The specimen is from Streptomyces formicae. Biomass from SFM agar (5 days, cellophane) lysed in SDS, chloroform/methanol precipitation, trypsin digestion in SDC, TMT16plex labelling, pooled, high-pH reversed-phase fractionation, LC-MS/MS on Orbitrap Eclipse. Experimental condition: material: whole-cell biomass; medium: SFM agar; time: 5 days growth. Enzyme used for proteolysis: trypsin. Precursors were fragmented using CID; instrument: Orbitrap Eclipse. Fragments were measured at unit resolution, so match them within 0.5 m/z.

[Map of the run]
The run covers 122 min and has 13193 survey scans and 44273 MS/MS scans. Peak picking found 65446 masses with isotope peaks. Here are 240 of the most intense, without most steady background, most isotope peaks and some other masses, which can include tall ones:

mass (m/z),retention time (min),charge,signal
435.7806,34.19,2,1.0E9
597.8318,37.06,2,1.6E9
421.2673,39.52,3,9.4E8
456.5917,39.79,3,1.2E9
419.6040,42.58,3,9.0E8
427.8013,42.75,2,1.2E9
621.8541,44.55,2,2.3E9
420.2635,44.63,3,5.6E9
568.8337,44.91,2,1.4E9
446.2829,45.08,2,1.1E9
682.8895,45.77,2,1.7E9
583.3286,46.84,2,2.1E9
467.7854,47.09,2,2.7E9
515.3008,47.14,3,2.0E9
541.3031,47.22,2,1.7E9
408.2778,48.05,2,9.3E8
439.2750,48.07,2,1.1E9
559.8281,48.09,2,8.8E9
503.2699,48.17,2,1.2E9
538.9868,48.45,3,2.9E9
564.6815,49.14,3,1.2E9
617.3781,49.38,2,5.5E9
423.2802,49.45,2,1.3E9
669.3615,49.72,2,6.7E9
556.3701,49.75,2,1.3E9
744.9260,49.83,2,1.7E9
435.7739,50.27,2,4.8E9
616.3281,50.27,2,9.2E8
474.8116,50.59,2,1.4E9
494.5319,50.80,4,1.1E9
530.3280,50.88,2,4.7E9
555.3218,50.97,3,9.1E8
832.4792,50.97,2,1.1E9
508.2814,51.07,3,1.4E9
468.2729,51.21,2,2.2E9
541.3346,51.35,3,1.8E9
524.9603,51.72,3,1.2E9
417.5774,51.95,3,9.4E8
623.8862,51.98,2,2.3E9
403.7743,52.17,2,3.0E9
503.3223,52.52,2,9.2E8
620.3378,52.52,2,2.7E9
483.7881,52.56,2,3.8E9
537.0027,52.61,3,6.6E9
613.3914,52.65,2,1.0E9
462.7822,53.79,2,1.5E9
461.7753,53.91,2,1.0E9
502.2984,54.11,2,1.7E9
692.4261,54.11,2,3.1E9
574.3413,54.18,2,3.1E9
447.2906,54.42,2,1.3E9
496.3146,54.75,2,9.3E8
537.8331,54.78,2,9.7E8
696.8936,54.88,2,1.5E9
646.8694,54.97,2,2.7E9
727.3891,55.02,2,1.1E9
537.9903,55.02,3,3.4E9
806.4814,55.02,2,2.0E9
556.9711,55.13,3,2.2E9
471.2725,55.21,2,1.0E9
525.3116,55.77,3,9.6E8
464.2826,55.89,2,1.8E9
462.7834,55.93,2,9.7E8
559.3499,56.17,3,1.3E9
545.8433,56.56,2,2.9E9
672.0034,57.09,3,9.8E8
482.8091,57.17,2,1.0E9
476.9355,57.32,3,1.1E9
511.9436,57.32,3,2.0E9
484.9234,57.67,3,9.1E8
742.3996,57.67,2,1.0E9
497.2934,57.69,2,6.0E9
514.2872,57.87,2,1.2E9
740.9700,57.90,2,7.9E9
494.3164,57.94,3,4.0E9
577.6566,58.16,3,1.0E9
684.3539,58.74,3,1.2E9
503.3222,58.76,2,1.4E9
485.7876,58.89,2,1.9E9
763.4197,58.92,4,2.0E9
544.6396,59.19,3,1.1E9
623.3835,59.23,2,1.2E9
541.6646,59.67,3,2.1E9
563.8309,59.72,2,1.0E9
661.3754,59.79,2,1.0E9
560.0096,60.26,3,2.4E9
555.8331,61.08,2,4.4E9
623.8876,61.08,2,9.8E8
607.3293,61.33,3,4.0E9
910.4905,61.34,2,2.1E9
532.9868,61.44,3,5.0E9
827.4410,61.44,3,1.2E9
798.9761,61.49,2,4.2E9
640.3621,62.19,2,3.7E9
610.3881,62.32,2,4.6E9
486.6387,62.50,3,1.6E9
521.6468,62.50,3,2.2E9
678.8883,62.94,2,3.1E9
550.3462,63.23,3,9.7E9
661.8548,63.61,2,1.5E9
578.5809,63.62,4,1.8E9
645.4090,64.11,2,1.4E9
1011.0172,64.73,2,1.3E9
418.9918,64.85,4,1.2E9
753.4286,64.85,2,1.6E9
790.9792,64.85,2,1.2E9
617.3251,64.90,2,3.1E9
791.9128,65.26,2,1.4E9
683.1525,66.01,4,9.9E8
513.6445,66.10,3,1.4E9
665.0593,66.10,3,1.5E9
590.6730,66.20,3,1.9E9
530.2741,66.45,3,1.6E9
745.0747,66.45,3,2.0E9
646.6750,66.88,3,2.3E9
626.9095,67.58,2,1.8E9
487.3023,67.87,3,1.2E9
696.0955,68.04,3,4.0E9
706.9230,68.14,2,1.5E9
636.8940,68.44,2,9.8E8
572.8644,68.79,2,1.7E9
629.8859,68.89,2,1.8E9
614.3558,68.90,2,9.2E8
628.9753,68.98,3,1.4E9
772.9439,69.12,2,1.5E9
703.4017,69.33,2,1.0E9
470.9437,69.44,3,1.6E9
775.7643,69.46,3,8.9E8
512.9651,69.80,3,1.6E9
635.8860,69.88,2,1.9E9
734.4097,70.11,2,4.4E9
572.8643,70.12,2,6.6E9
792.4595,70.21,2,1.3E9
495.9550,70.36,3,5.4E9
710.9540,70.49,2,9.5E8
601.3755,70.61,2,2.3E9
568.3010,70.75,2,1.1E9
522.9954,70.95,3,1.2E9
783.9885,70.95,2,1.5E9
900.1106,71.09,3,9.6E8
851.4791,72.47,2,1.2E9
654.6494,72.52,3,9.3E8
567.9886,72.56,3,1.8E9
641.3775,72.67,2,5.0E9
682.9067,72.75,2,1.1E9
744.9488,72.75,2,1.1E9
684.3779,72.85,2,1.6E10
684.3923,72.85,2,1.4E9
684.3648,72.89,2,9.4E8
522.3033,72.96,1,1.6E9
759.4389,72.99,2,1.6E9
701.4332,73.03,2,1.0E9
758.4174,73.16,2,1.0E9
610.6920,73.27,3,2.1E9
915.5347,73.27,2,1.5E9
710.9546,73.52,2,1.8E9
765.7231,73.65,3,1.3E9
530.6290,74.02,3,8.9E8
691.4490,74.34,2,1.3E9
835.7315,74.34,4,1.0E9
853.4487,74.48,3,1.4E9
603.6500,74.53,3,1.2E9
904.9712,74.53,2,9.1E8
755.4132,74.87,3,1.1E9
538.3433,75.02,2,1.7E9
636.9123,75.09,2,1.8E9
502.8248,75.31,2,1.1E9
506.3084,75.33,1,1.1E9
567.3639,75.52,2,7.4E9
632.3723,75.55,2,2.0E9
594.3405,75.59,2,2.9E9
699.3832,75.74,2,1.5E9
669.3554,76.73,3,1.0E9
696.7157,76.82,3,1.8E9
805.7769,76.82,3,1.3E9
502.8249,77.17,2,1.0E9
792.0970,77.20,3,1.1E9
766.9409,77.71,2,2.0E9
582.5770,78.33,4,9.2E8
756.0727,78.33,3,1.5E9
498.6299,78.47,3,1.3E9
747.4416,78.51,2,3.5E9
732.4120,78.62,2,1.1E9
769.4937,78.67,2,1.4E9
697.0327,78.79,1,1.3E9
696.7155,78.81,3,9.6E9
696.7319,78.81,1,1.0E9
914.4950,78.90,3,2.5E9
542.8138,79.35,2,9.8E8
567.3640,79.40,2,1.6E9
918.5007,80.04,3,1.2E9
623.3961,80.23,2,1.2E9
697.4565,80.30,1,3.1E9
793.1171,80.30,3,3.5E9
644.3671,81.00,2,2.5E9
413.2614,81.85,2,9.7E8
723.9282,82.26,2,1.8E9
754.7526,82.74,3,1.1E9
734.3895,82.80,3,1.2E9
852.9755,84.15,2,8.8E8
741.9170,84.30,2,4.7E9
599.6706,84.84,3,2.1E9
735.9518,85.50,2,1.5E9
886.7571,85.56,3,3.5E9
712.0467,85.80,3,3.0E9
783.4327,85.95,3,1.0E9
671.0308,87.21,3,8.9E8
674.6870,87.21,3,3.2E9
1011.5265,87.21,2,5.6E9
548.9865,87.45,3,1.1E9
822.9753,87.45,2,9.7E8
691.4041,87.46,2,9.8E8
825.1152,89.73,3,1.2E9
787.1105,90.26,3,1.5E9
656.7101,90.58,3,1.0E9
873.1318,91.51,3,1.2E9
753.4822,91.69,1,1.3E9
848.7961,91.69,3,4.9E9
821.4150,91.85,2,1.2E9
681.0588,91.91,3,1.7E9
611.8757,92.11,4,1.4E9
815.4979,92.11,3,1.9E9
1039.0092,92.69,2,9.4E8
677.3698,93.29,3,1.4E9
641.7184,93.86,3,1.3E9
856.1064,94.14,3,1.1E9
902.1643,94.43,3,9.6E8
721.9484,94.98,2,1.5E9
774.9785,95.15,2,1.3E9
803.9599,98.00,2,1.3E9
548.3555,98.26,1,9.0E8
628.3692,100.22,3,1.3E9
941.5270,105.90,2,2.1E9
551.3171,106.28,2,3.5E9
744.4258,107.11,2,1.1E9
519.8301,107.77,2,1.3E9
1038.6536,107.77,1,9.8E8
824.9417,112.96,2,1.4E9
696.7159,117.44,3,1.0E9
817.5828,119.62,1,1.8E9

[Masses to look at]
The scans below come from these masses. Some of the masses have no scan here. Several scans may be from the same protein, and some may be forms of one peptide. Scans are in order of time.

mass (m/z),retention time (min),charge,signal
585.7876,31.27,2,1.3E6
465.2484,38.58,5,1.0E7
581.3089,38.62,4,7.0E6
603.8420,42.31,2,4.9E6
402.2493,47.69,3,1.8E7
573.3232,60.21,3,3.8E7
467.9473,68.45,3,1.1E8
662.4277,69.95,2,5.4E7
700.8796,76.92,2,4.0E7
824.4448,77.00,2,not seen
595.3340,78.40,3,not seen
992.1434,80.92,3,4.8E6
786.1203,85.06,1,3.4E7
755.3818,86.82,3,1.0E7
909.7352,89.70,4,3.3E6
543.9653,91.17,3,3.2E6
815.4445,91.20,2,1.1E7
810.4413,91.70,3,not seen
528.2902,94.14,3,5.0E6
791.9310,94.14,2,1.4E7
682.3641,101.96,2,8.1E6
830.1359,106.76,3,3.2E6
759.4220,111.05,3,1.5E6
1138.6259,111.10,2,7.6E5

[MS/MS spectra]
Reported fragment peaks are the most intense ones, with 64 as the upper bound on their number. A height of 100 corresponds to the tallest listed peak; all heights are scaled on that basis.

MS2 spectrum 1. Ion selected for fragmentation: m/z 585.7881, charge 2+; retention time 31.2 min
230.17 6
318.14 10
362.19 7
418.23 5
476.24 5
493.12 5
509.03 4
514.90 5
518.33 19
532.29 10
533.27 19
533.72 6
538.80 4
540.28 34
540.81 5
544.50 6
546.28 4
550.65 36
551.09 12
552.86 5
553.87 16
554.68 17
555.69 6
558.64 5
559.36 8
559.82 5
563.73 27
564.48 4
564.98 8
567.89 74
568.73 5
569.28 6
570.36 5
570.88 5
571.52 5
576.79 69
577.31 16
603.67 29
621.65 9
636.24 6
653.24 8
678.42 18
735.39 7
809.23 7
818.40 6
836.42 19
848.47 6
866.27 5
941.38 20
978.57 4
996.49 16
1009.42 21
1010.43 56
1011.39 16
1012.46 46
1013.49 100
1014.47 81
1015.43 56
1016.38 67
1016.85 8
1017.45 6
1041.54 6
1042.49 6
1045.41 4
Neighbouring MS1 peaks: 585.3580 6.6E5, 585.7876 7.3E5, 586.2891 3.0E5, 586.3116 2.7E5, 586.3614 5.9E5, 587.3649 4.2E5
Likeliest peptide: (+304.21)-GGVC(+57.02)GTC(+57.02)R (99%)
Source protein: Phenylacetate-CoA oxygenase/reductase, PaaK subunit (KY5_4108c, A0A291QC90)
Ion assignments: 318.14: y2-NH3 or y5-H2O 2+, 362.19: b1, 418.23: y3-H2O, 476.24: y4-NH3, 493.12: y4, 518.33: b3, 576.79: prec-H2O 2+, 636.24: y5-NH3, 653.24: y5, 678.42: b4, 809.23: y7, 818.40: b6-H2O, 836.42: b6, 978.57: b7-H2O, 996.49: b7

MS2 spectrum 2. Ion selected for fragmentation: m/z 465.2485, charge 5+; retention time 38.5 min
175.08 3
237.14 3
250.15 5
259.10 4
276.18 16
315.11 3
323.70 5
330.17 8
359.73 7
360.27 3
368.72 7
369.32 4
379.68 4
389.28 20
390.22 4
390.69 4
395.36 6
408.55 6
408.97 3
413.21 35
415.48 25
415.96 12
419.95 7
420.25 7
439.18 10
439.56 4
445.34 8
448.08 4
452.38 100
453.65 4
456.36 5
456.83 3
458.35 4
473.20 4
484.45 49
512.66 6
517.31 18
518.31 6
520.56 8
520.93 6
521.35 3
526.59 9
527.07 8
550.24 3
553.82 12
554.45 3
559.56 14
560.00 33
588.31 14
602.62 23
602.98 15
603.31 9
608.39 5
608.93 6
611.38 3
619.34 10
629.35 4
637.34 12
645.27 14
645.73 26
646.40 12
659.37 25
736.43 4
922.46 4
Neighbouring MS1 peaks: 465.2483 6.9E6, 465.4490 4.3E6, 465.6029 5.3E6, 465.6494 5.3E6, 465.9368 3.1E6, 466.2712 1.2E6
Likeliest peptide: (+304.21)-VIQGEDSMVTTVVAAPMGGR (90%)
Source protein: Putative integrin-like protein (KY5_0175c, A0A291Q101)
Ion assignments: 175.08: y1, 420.25: y4, 517.31: y5 or b2, 588.31: y6, 645.27: y13 2+ or b3, 659.37: y7

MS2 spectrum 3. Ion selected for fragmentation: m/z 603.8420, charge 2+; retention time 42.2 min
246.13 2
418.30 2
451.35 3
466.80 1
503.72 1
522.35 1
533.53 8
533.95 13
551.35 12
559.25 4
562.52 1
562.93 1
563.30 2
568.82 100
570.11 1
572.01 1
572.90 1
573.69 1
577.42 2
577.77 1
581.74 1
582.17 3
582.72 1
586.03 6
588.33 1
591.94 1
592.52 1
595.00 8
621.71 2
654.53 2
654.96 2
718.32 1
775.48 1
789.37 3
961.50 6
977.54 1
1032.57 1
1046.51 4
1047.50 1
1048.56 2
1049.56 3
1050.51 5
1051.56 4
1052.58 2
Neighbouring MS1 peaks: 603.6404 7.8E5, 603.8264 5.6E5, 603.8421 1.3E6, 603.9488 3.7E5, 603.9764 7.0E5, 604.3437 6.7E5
Likeliest peptide: (+304.21)-LATGGAGEAR (85%)
Ion assignments: 246.13: y2, 418.30: b1, 595.00: prec-H2O 2+, 789.37: y9, 961.50: b8

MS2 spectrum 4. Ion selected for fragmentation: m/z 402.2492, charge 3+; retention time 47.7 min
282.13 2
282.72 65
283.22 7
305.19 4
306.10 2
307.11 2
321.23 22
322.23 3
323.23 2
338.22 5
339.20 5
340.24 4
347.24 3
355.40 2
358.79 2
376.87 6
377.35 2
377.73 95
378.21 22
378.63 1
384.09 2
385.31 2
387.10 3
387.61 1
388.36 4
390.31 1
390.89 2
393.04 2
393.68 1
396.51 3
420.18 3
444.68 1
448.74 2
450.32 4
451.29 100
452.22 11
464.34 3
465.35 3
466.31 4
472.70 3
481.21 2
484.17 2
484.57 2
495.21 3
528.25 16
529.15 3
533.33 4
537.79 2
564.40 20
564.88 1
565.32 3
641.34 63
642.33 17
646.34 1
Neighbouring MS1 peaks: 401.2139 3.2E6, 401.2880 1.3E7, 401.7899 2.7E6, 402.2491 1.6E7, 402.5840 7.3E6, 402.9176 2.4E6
Likeliest peptide: (+42.01)-SRQLNIK(+304.21) (75%)
Ion assignments: 282.72: y2 2+, 321.23: b5 2+, 377.73: b6 2+, 451.29: y1, 452.22: y1 M+1, 564.40: y2, 641.34: b5, 642.33: b5 M+1

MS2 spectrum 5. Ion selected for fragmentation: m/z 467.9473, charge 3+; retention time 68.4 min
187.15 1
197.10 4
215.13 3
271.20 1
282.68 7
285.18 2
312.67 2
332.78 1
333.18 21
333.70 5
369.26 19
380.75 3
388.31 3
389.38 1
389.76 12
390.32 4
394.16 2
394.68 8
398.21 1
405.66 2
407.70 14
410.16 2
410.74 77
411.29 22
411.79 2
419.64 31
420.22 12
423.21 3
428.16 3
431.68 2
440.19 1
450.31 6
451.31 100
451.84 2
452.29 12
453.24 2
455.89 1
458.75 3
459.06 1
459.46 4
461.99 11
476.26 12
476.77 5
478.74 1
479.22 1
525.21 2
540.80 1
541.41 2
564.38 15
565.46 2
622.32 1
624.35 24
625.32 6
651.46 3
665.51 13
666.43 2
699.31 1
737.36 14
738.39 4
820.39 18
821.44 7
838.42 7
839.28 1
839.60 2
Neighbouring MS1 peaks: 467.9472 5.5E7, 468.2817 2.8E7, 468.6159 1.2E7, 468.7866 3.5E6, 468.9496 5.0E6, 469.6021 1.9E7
Likeliest peptide: (+304.21)-M(+15.99)GDLTLK(+304.21) (55%); alternatively (+304.21)-MATETLK(+304.21) (10%)
Ion assignments, assuming the first: 282.68: y2 2+, 333.18: y3 2+, 369.26: b4 2+, 380.75: y4-H2O 2+, 389.76: y4 2+, 410.74: b5-H2O 2+, 419.64: b5 2+, 451.31: y1, 461.99: prec-H2O 3+, 476.26: b6 2+ or y6 2+, 564.38: y2, 565.46: y2 M+1, 624.35: b3, 625.32: b3 M+1, 665.51: y3, 666.43: y3 M+1, 737.36: b4, 738.39: b4 M+1, 820.39: b5-H2O, 821.44: b5-H2O M+1, 838.42: b5, 839.28: b5 M+1

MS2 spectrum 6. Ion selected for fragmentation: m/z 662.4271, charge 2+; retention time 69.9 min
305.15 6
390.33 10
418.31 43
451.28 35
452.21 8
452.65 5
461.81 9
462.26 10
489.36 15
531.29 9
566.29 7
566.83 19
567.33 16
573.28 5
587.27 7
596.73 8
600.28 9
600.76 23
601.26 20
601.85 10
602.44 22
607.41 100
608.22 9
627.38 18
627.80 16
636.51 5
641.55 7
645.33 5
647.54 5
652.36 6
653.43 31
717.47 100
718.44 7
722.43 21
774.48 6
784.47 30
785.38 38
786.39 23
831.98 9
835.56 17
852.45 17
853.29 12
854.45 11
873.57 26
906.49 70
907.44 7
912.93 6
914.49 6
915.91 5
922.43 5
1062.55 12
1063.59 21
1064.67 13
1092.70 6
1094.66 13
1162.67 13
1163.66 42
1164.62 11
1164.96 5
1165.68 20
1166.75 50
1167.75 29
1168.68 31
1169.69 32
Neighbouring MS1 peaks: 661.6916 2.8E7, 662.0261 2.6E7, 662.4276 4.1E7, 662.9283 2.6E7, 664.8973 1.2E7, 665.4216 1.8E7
Likeliest peptide: (+304.21)-IALDGVK(+304.21) (99%)
Source protein: Putative lipoprotein (KY5_3401, A0A291Q9P6)
Ion assignments: 390.33: a1, 418.31: b1, 451.28: y1, 452.21: y1 M+1, 489.36: b2, 602.44: b3, 607.41: y3, 608.22: y3 M+1, 653.43: prec-H2O 2+, 717.47: b4, 718.44: b4 M+1, 722.43: y4, 774.48: b5, 835.56: y5, 873.57: b6, 906.49: y6, 907.44: y6 M+1

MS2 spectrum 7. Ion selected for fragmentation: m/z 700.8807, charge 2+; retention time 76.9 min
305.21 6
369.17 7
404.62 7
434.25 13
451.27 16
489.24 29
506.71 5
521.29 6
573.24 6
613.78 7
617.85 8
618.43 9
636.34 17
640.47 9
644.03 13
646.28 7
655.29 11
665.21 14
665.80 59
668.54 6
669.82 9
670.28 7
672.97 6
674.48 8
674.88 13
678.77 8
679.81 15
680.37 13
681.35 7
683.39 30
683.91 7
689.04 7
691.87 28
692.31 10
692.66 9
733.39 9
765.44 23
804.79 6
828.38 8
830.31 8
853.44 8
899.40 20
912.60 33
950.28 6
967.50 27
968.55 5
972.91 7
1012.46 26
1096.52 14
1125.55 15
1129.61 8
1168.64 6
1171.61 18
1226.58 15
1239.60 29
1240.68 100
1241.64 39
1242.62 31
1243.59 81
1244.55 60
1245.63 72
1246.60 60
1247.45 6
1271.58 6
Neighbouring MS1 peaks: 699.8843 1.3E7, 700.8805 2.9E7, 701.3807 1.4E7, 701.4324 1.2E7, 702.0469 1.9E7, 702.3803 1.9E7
Likeliest peptide: (+304.21)-ESFC(+57.02)ALLTR (90%)
Source protein: Transcriptional regulator, MarR family (KY5_5098c, A0A291QF24)
Ion assignments: 434.25: b1, 521.29: b2, 573.24: y5, 640.47: a3, 691.87: prec-H2O 2+, 733.39: y6, 828.38: b4, 899.40: b5, 967.50: y8, 968.55: y8 M+1, 1012.46: b6, 1125.55: b7, 1226.58: b8

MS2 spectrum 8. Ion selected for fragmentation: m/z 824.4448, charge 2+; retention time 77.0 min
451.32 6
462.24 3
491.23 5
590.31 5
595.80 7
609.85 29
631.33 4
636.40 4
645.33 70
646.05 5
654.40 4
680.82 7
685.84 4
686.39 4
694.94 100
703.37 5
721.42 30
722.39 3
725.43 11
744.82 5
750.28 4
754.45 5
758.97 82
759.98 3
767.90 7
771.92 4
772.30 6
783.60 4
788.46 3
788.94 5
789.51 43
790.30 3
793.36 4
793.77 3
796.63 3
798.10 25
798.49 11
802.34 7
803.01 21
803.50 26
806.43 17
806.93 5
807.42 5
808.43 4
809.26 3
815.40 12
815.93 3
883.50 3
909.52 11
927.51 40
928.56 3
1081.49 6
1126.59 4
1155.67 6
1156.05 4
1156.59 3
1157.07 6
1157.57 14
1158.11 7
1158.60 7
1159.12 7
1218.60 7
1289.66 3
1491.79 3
Likeliest peptide: (+304.21)-WYATTPGHAVQL (99%)
Source protein: exo-alpha-sialidase (KY5_2262c, A0A291Q664)
Ion assignments: 462.24: y9 2+, 491.23: b1, 609.85: b8 2+, 636.40: b2-H2O, 645.33: b9 2+, 654.40: b2, 694.94: b10 2+, 703.37: y7-H2O, 721.42: y7, 722.39: y7 M+1, 725.43: b3, 758.97: b11 2+, 798.49: a4, 815.40: prec-H2O 2+, 909.52: b5-H2O, 927.51: b5, 928.56: b5 M+1, 1081.49: b7, 1157.57: y11, 1218.60: b8, 1289.66: b9

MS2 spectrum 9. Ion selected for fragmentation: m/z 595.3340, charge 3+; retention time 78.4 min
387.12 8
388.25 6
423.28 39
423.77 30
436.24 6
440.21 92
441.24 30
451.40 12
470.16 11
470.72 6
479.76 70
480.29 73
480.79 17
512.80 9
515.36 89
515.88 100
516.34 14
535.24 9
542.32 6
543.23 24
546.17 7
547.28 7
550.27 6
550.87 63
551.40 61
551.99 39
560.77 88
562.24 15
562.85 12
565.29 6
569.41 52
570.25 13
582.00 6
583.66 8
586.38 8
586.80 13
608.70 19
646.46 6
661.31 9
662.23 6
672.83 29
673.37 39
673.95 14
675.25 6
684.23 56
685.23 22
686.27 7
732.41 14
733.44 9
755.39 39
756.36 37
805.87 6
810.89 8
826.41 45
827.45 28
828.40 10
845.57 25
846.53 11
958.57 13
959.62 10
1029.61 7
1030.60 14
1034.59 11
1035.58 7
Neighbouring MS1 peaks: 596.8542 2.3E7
Likeliest peptide: (+304.21)-ELGQLLAADEPPAR (99%)
Source protein: Putative oxidoreductase (KY5_7111, A0A291QK86)
Ion assignments: 440.21: y4, 441.24: y4 M+1, 470.16: y9 2+, 515.36: b7 2+, 547.28: b2, 550.87: b8 2+, 569.41: y5, 570.25: y5 M+1, 582.00: y11-H2O 2+, 586.38: b3-H2O, 608.70: b9 2+, 672.83: b10 2+, 684.23: y6, 685.23: y6 M+1, 732.41: b4, 755.39: y7, 826.41: y8, 827.45: y8 M+1, 845.57: b5, 846.53: b5 M+1, 958.57: b6, 1029.61: b7

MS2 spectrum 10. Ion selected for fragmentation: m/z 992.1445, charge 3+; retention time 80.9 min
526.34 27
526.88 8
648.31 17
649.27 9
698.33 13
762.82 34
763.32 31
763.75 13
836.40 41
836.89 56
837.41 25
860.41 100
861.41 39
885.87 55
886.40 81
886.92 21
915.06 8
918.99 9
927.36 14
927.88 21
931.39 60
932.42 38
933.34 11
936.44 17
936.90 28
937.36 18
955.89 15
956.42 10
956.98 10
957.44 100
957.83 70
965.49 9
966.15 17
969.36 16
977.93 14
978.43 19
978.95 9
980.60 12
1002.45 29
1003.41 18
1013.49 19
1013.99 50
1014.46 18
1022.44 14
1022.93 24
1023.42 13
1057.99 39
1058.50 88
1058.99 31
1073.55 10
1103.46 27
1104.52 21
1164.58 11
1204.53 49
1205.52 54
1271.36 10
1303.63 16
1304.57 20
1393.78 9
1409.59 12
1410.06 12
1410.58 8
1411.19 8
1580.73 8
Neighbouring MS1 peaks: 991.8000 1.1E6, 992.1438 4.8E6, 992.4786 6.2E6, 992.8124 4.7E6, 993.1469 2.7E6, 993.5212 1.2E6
Likeliest peptide: (+304.21)-FREQADALC(+57.02)EFVTTAAPDEEQSR (99%)
Source protein: Acyl-CoA dehydrogenase (KY5_7969, A0A291QN75)
Ion assignments: 526.34: b6 2+, 648.31: y5, 649.27: y5 M+1, 698.33: b9 2+, 762.82: b10 2+, 763.32: y6, 836.89: b11 2+, 860.41: y7, 861.41: y7 M+1, 886.40: b12 2+, 931.39: y8, 932.42: y8 M+1, 936.90: b13 2+, 1002.45: y9, 1003.41: y9 M+1, 1013.49: b15-H2O 2+, 1022.93: b15 2+, 1058.50: b16 2+, 1103.46: y10, 1104.52: y10 M+1, 1204.53: y11, 1303.63: y12

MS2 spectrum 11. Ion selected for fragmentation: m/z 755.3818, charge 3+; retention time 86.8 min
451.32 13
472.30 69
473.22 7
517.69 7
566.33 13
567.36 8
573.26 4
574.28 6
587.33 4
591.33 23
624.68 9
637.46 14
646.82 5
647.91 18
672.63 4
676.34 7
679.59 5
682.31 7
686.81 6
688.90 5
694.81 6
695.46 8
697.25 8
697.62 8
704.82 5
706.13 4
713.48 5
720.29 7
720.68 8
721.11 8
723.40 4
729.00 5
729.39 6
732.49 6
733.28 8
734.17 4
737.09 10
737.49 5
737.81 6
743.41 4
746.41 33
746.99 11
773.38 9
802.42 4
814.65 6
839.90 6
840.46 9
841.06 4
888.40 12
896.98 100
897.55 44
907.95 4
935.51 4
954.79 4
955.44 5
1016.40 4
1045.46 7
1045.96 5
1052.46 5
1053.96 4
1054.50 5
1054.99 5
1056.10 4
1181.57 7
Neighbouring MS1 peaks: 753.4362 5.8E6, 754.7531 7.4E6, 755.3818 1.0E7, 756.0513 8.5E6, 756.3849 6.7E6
Likeliest peptide: (+304.21)-RELMAELTQDWDPAER (99%)
Source protein: Transcriptional regulator, MarR family (KY5_5098c, A0A291QF24)
Ion assignments: 472.30: y4, 473.22: y4 M+1, 587.33: y5, 624.68: b8 2+, 688.90: b9 2+, 746.41: b10 2+, 773.38: y6, 888.40: y7, 896.98: b12 2+, 1016.40: y8

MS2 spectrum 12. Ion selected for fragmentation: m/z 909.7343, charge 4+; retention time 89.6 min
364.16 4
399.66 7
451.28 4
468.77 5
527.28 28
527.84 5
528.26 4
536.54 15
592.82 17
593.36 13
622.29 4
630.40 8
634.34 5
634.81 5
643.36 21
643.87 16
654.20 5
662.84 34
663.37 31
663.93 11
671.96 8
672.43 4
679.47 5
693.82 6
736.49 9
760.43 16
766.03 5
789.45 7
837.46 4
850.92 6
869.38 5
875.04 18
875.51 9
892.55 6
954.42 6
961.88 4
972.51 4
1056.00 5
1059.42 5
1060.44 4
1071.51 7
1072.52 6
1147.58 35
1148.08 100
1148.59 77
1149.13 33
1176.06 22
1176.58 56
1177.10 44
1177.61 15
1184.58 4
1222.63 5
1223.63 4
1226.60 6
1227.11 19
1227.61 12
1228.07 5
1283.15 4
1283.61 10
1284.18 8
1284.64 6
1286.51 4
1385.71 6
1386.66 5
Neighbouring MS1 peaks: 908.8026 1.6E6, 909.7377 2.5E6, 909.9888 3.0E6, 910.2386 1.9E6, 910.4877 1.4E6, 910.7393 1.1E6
Likeliest peptide: (+304.21)-NGPGPASSVLTGPSPSAAYGASVVAADLTGGGNK(+304.21) (90%)
Source protein: Putative integrin-like protein (KY5_0175c, A0A291Q101)
Ion assignments: 451.28: y1, 536.54: b9 2+, 592.82: b10 2+, 622.29: y3, 630.40: b4, 643.36: b11 2+, 679.47: y4, 736.49: y5, 837.46: y6, 892.55: y16 2+, 972.51: b8, 1071.51: b9, 1148.08: y22 2+, 1176.58: y23 2+, 1184.58: b10, 1227.11: y24 2+, 1283.61: y25 2+

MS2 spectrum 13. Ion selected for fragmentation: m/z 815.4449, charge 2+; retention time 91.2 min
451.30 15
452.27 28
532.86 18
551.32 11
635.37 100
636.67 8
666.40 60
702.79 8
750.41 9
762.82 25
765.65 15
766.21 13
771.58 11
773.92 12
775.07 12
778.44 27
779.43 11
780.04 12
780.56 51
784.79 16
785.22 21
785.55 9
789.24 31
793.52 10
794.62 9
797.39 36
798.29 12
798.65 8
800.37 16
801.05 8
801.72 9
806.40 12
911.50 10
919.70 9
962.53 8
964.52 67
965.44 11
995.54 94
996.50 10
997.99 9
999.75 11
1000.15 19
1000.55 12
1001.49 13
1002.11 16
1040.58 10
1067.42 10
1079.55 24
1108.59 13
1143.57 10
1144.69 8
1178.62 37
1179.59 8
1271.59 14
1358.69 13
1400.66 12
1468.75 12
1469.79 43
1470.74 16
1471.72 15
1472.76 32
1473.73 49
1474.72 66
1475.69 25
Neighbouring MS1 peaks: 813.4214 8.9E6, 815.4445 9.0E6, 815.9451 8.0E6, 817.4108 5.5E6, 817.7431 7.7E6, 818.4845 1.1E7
Likeliest peptide: (+304.21)-FVDLTDLYSPR (99%)
Source protein: Purine nucleoside phosphorylase (J4032_04935, A0ABY3WEF7)
Ion assignments: 452.27: b1, 551.32: b2, 635.37: y5, 666.40: b3, 750.41: y6, 779.43: b4, 806.40: prec-H2O 2+, 964.52: y8, 965.44: y8 M+1, 995.54: b6, 996.50: b6 M+1, 1079.55: y9, 1108.59: b7, 1178.62: y10, 1179.59: y10 M+1, 1271.59: b8, 1358.69: b9

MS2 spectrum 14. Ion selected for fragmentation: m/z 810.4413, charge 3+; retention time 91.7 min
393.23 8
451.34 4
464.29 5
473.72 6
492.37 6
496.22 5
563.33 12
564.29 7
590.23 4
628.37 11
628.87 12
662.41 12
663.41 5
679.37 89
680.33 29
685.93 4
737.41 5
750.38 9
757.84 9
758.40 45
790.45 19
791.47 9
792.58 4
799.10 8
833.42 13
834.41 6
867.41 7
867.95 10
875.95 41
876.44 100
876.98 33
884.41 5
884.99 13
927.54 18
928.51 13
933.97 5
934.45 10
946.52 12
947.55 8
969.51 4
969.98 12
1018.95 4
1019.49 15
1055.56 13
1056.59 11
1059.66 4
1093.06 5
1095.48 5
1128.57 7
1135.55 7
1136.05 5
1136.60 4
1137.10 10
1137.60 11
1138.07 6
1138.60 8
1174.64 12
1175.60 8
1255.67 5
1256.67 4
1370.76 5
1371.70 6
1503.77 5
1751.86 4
Likeliest peptide: (+304.21)-TASDPGLLDSLQHQVAVFAR (99%)
Source protein: Transcriptional regulator, MarR family (KY5_5098c, A0A291QF24)
Ion assignments: 393.23: y3, 464.29: y8 2+, 492.37: y4, 563.33: y5, 628.37: y11 2+, 662.41: y6, 663.41: y6 M+1, 679.37: b4, 680.33: b4 M+1, 685.93: y12 2+, 758.40: b5-H2O, 790.45: y7, 791.47: y7 M+1, 799.10: y14 2+, 833.42: b6, 834.41: b6 M+1, 876.44: y16 2+, 884.41: b14 2+, 927.54: y8, 934.45: b15 2+, 946.52: b7, 947.55: b7 M+1, 969.98: b16 2+, 1019.49: b17 2+, 1055.56: y9, 1056.59: y9 M+1, 1059.66: b8, 1093.06: b18 2+, 1128.57: b19 2+, 1174.64: b9, 1175.60: b9 M+1, 1255.67: y11, 1256.67: y11 M+1, 1370.76: y12

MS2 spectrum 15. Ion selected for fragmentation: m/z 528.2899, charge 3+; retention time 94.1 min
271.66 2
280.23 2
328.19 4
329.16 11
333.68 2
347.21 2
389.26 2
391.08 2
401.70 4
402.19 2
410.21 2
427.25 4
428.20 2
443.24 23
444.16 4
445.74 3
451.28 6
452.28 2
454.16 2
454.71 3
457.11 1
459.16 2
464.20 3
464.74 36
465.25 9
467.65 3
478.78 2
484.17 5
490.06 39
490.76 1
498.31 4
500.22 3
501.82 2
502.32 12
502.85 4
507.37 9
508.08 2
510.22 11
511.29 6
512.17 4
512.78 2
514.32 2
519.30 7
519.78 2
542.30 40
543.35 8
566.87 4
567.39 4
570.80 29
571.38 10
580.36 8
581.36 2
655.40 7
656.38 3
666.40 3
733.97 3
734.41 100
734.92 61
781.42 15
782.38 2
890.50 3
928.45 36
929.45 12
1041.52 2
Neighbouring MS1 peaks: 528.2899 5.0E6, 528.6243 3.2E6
Likeliest peptide: (+304.21)-DFVDFIVNGRP (99%)
Source protein: Putative oxidoreductase (KY5_7111, A0A291QK86)
Ion assignments: 328.19: y6 2+, 329.16: y3, 401.70: y7 2+, 443.24: y4, 444.16: y4 M+1, 464.74: b5 2+, 542.30: y5, 543.35: y5 M+1, 567.39: b2, 570.80: b7 2+, 655.40: y6, 666.40: b3, 734.41: b10 2+, 781.42: b4, 782.38: b4 M+1, 928.45: b5, 929.45: b5 M+1, 1041.52: b6

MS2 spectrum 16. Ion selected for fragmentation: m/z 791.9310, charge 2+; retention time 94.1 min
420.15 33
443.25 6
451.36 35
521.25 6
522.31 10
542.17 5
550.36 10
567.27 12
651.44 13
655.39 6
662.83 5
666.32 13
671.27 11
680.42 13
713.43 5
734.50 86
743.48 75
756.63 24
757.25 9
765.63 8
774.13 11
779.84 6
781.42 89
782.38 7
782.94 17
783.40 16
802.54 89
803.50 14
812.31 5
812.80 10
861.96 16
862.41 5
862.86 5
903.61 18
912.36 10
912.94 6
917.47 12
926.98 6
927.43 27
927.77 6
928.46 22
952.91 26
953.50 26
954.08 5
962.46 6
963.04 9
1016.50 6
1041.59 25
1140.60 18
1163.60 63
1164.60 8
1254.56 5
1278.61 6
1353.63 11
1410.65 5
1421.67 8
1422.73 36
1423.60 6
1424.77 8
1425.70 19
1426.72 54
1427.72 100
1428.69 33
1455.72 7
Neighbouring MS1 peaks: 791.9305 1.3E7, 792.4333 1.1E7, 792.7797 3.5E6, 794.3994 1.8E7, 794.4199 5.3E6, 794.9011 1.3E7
Same neutral mass as scan 15, in a different charge state and at about the same time. The peaks in common include that scan's b2, b3, b4, b6, b10 2+, y4, y5 and y6.
Likeliest peptide: (+304.21)-DFVDFIVNGRP (99%)
Source protein: Putative oxidoreductase (KY5_7111, A0A291QK86)
Ion assignments: 420.15: b1, 443.25: y4, 542.17: y5, 567.27: b2, 655.39: y6, 666.32: b3, 734.50: b10 2+, 781.42: b4, 782.38: b4 M+1, 782.94: prec-H2O 2+, 802.54: y7, 803.50: y7 M+1, 917.47: y8, 1016.50: y9, 1041.59: b6, 1140.60: b7, 1163.60: y10, 1164.60: y10 M+1, 1254.56: b8

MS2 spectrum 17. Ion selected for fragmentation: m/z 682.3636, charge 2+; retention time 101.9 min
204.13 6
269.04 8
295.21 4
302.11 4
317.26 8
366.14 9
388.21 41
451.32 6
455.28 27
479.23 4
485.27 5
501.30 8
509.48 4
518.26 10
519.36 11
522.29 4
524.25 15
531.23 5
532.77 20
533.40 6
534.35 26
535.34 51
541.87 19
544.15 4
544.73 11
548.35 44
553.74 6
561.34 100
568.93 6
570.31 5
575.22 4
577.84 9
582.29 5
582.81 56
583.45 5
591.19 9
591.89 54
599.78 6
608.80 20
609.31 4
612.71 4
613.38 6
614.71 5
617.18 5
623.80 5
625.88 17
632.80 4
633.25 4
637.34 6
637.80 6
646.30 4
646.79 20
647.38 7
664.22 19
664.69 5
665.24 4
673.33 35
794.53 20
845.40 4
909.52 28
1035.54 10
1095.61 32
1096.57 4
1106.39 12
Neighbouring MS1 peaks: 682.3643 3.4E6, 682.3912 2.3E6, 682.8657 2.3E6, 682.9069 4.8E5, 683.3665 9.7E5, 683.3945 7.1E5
Likeliest peptide: unassigned

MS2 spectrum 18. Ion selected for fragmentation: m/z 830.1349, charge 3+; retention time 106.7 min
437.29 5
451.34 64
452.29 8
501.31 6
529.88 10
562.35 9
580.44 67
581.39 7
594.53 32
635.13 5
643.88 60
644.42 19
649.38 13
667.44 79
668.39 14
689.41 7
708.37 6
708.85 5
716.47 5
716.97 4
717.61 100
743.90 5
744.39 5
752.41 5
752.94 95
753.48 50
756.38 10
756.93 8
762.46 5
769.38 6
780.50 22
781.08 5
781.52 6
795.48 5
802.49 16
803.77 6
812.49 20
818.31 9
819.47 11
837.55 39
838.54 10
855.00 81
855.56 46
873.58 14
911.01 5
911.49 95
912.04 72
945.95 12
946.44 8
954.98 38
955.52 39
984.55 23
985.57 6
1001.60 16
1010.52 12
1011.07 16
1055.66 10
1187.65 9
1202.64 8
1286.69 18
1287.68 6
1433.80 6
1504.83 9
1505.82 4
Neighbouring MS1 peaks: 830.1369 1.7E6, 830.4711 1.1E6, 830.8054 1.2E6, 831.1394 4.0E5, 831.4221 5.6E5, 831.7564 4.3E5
Likeliest peptide: (+304.21)-AAELLAQGEVFAFGLSEK(+304.21) (99%)
Source protein: Acyl-CoA dehydrogenase (KY5_7969, A0A291QN75)
Ion assignments: 437.29: b6 2+, 451.34: y1, 452.29: y1 M+1, 501.31: b7 2+, 529.88: b8 2+, 562.35: y2-H2O, 580.44: y2, 581.39: y2 M+1, 594.53: b9 2+, 643.88: b10 2+, 649.38: y3-H2O, 667.44: y3, 668.39: y3 M+1, 689.41: b4, 708.37: b11-H2O 2+, 717.61: b11 2+, 743.90: b12-H2O 2+, 752.94: b12 2+, 762.46: y4-H2O, 780.50: y4, 802.49: b5, 819.47: y5-H2O, 837.55: y5, 838.54: y5 M+1, 855.00: b14 2+, 873.58: b6, 911.49: b15 2+, 945.95: b16-H2O 2+, 955.52: b16 2+, 984.55: y6, 985.57: y6 M+1, 1001.60: b7, 1010.52: b17-H2O 2+, 1055.66: y7, 1187.65: b9, 1202.64: y8, 1286.69: b10, 1287.68: b10 M+1, 1433.80: b11, 1504.83: b12, 1505.82: b12 M+1

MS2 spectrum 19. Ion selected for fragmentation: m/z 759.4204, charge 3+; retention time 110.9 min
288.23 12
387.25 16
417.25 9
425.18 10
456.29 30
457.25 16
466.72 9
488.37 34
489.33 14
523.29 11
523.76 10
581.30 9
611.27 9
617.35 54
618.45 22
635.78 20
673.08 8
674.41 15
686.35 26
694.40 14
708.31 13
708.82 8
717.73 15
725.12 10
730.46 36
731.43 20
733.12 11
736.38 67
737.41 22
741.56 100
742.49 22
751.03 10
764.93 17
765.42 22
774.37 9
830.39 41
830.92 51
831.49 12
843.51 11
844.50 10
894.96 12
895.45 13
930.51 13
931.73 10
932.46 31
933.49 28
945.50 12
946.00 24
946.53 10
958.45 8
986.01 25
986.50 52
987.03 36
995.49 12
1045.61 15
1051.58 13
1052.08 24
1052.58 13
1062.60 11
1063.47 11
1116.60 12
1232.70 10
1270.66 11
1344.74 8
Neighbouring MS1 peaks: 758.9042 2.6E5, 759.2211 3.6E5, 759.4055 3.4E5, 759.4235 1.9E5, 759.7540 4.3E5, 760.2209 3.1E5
Likeliest peptide: (+304.21)-SGTWPVLDGESLLETVLR (99%)
Source protein: Phenylacetate-CoA oxygenase/reductase, PaaK subunit (KY5_4108c, A0A291QC90)
Ion assignments: 288.23: y2, 387.25: y3, 488.37: y4, 489.33: y4 M+1, 617.35: y5, 618.45: y5 M+1, 673.08: y12 2+, 708.31: b11-H2O 2+ or a4, 730.46: y6, 731.43: y6 M+1, 736.38: b4, 737.41: b4 M+1, 764.93: b12-H2O 2+, 774.37: b12 2+, 830.92: b13 2+, 843.51: y7, 895.45: b14 2+, 930.51: y8, 932.46: b6, 945.50: b15 2+, 986.01: b16-H2O 2+, 995.49: b16 2+, 1045.61: b7, 1051.58: b17 2+, 1116.60: y10, 1344.74: y12

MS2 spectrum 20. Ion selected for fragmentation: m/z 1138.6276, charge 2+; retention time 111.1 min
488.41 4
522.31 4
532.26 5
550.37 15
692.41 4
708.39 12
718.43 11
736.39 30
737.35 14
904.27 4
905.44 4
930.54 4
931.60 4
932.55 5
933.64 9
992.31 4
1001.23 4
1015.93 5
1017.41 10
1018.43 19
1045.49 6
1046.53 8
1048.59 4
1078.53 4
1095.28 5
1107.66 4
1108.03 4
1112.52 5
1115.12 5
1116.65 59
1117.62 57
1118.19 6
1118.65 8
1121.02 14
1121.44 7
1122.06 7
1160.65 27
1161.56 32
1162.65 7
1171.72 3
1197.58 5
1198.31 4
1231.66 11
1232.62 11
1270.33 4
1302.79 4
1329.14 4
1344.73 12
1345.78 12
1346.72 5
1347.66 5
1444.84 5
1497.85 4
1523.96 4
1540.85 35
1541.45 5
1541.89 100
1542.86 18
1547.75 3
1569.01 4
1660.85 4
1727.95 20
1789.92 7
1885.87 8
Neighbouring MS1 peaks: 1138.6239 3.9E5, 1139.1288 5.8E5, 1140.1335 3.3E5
Same neutral mass as scan 19, in a different charge state and at about the same time. Recurring here: that scan's b4, b6, b7, y4, y8, y10 and y12.
Likeliest peptide: (+304.21)-SGTWPVLDGESLLETVLR (90%)
Source protein: Phenylacetate-CoA oxygenase/reductase, PaaK subunit (KY5_4108c, A0A291QC90)
Ion assignments: 488.41: y4, 522.31: a3, 532.26: b3-H2O, 550.37: b3, 708.39: a4, 718.43: b4-H2O, 736.39: b4, 737.35: b4 M+1, 930.54: y8, 932.55: b6, 1045.49: b7, 1116.65: y10, 1160.65: b8, 1231.66: y11, 1344.73: y12, 1345.78: y12 M+1, 1346.72: b10, 1347.66: b10 M+1, 1540.85: y14

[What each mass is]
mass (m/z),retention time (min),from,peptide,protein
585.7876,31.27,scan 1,(+304.21)-GGVC(+57.02)GTC(+57.02)R,"Phenylacetate-CoA oxygenase/reductase, PaaK subunit (A0A291QC90)"
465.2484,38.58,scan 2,(+304.21)-VIQGEDSMVTTVVAAPMGGR,Putative integrin-like protein (A0A291Q101)
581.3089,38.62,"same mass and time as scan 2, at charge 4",(+304.21)-VIQGEDSMVTTVVAAPMGGR,Putative integrin-like protein (A0A291Q101)
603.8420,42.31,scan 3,(+304.21)-LATGGAGEAR,-
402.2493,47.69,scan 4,(+42.01)-SRQLNIK(+304.21) (uncertain),-
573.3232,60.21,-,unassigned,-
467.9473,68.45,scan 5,(+304.21)-M(+15.99)GDLTLK(+304.21) (uncertain),-
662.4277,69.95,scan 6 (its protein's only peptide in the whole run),(+304.21)-IALDGVK(+304.21),Putative lipoprotein (A0A291Q9P6) (rests on one peptide)
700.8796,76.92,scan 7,(+304.21)-ESFC(+57.02)ALLTR,"Transcriptional regulator, MarR family (A0A291QF24)"
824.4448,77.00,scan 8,(+304.21)-WYATTPGHAVQL,exo-alpha-sialidase (A0A291Q664)
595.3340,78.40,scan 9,(+304.21)-ELGQLLAADEPPAR,Putative oxidoreductase (A0A291QK86)
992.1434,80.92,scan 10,(+304.21)-FREQADALC(+57.02)EFVTTAAPDEEQSR,Acyl-CoA dehydrogenase (A0A291QN75)
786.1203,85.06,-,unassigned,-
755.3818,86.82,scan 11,(+304.21)-RELMAELTQDWDPAER,"Transcriptional regulator, MarR family (A0A291QF24)"
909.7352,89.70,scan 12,(+304.21)-NGPGPASSVLTGPSPSAAYGASVVAADLTGGGNK(+304.21),Putative integrin-like protein (A0A291Q101)
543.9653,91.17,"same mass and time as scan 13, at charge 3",(+304.21)-FVDLTDLYSPR,Purine nucleoside phosphorylase (A0ABY3WEF7)
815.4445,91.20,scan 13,(+304.21)-FVDLTDLYSPR,Purine nucleoside phosphorylase (A0ABY3WEF7)
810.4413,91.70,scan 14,(+304.21)-TASDPGLLDSLQHQVAVFAR,"Transcriptional regulator, MarR family (A0A291QF24)"
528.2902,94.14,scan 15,(+304.21)-DFVDFIVNGRP,Putative oxidoreductase (A0A291QK86)
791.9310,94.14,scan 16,(+304.21)-DFVDFIVNGRP,Putative oxidoreductase (A0A291QK86)
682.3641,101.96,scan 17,unassigned,-
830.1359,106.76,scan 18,(+304.21)-AAELLAQGEVFAFGLSEK(+304.21),Acyl-CoA dehydrogenase (A0A291QN75)
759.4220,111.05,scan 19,(+304.21)-SGTWPVLDGESLLETVLR,"Phenylacetate-CoA oxygenase/reductase, PaaK subunit (A0A291QC90)"
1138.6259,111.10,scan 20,(+304.21)-SGTWPVLDGESLLETVLR,"Phenylacetate-CoA oxygenase/reductase, PaaK subunit (A0A291QC90)"

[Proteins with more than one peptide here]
- Scans 1, 19 and 20: 2 peptides of Phenylacetate-CoA oxygenase/reductase, PaaK subunit (KY5_4108c, A0A291QC90). These scans cover residues 277-294 and 305-312 of its 356 residues.
- Scans 2 and 12: 2 peptides of Putative integrin-like protein (KY5_0175c, A0A291Q101). These scans cover residues 144-177 and 191-210 of its 488 residues.
- Scans 7, 11 and 14: 3 peptides of Transcriptional regulator, MarR family (KY5_5098c, A0A291QF24). These scans cover residues 9-28 and 123-147 of its 172 residues.
- Scans 9, 15 and 16: 2 peptides of Putative oxidoreductase (KY5_7111, A0A291QK86). These scans cover residues 30-40 and 149-162 of its 343 residues.
- Scans 10 and 18: 2 peptides of Acyl-CoA dehydrogenase (KY5_7969, A0A291QN75). These scans cover residues 127-144 and 453-475 of its 574 residues.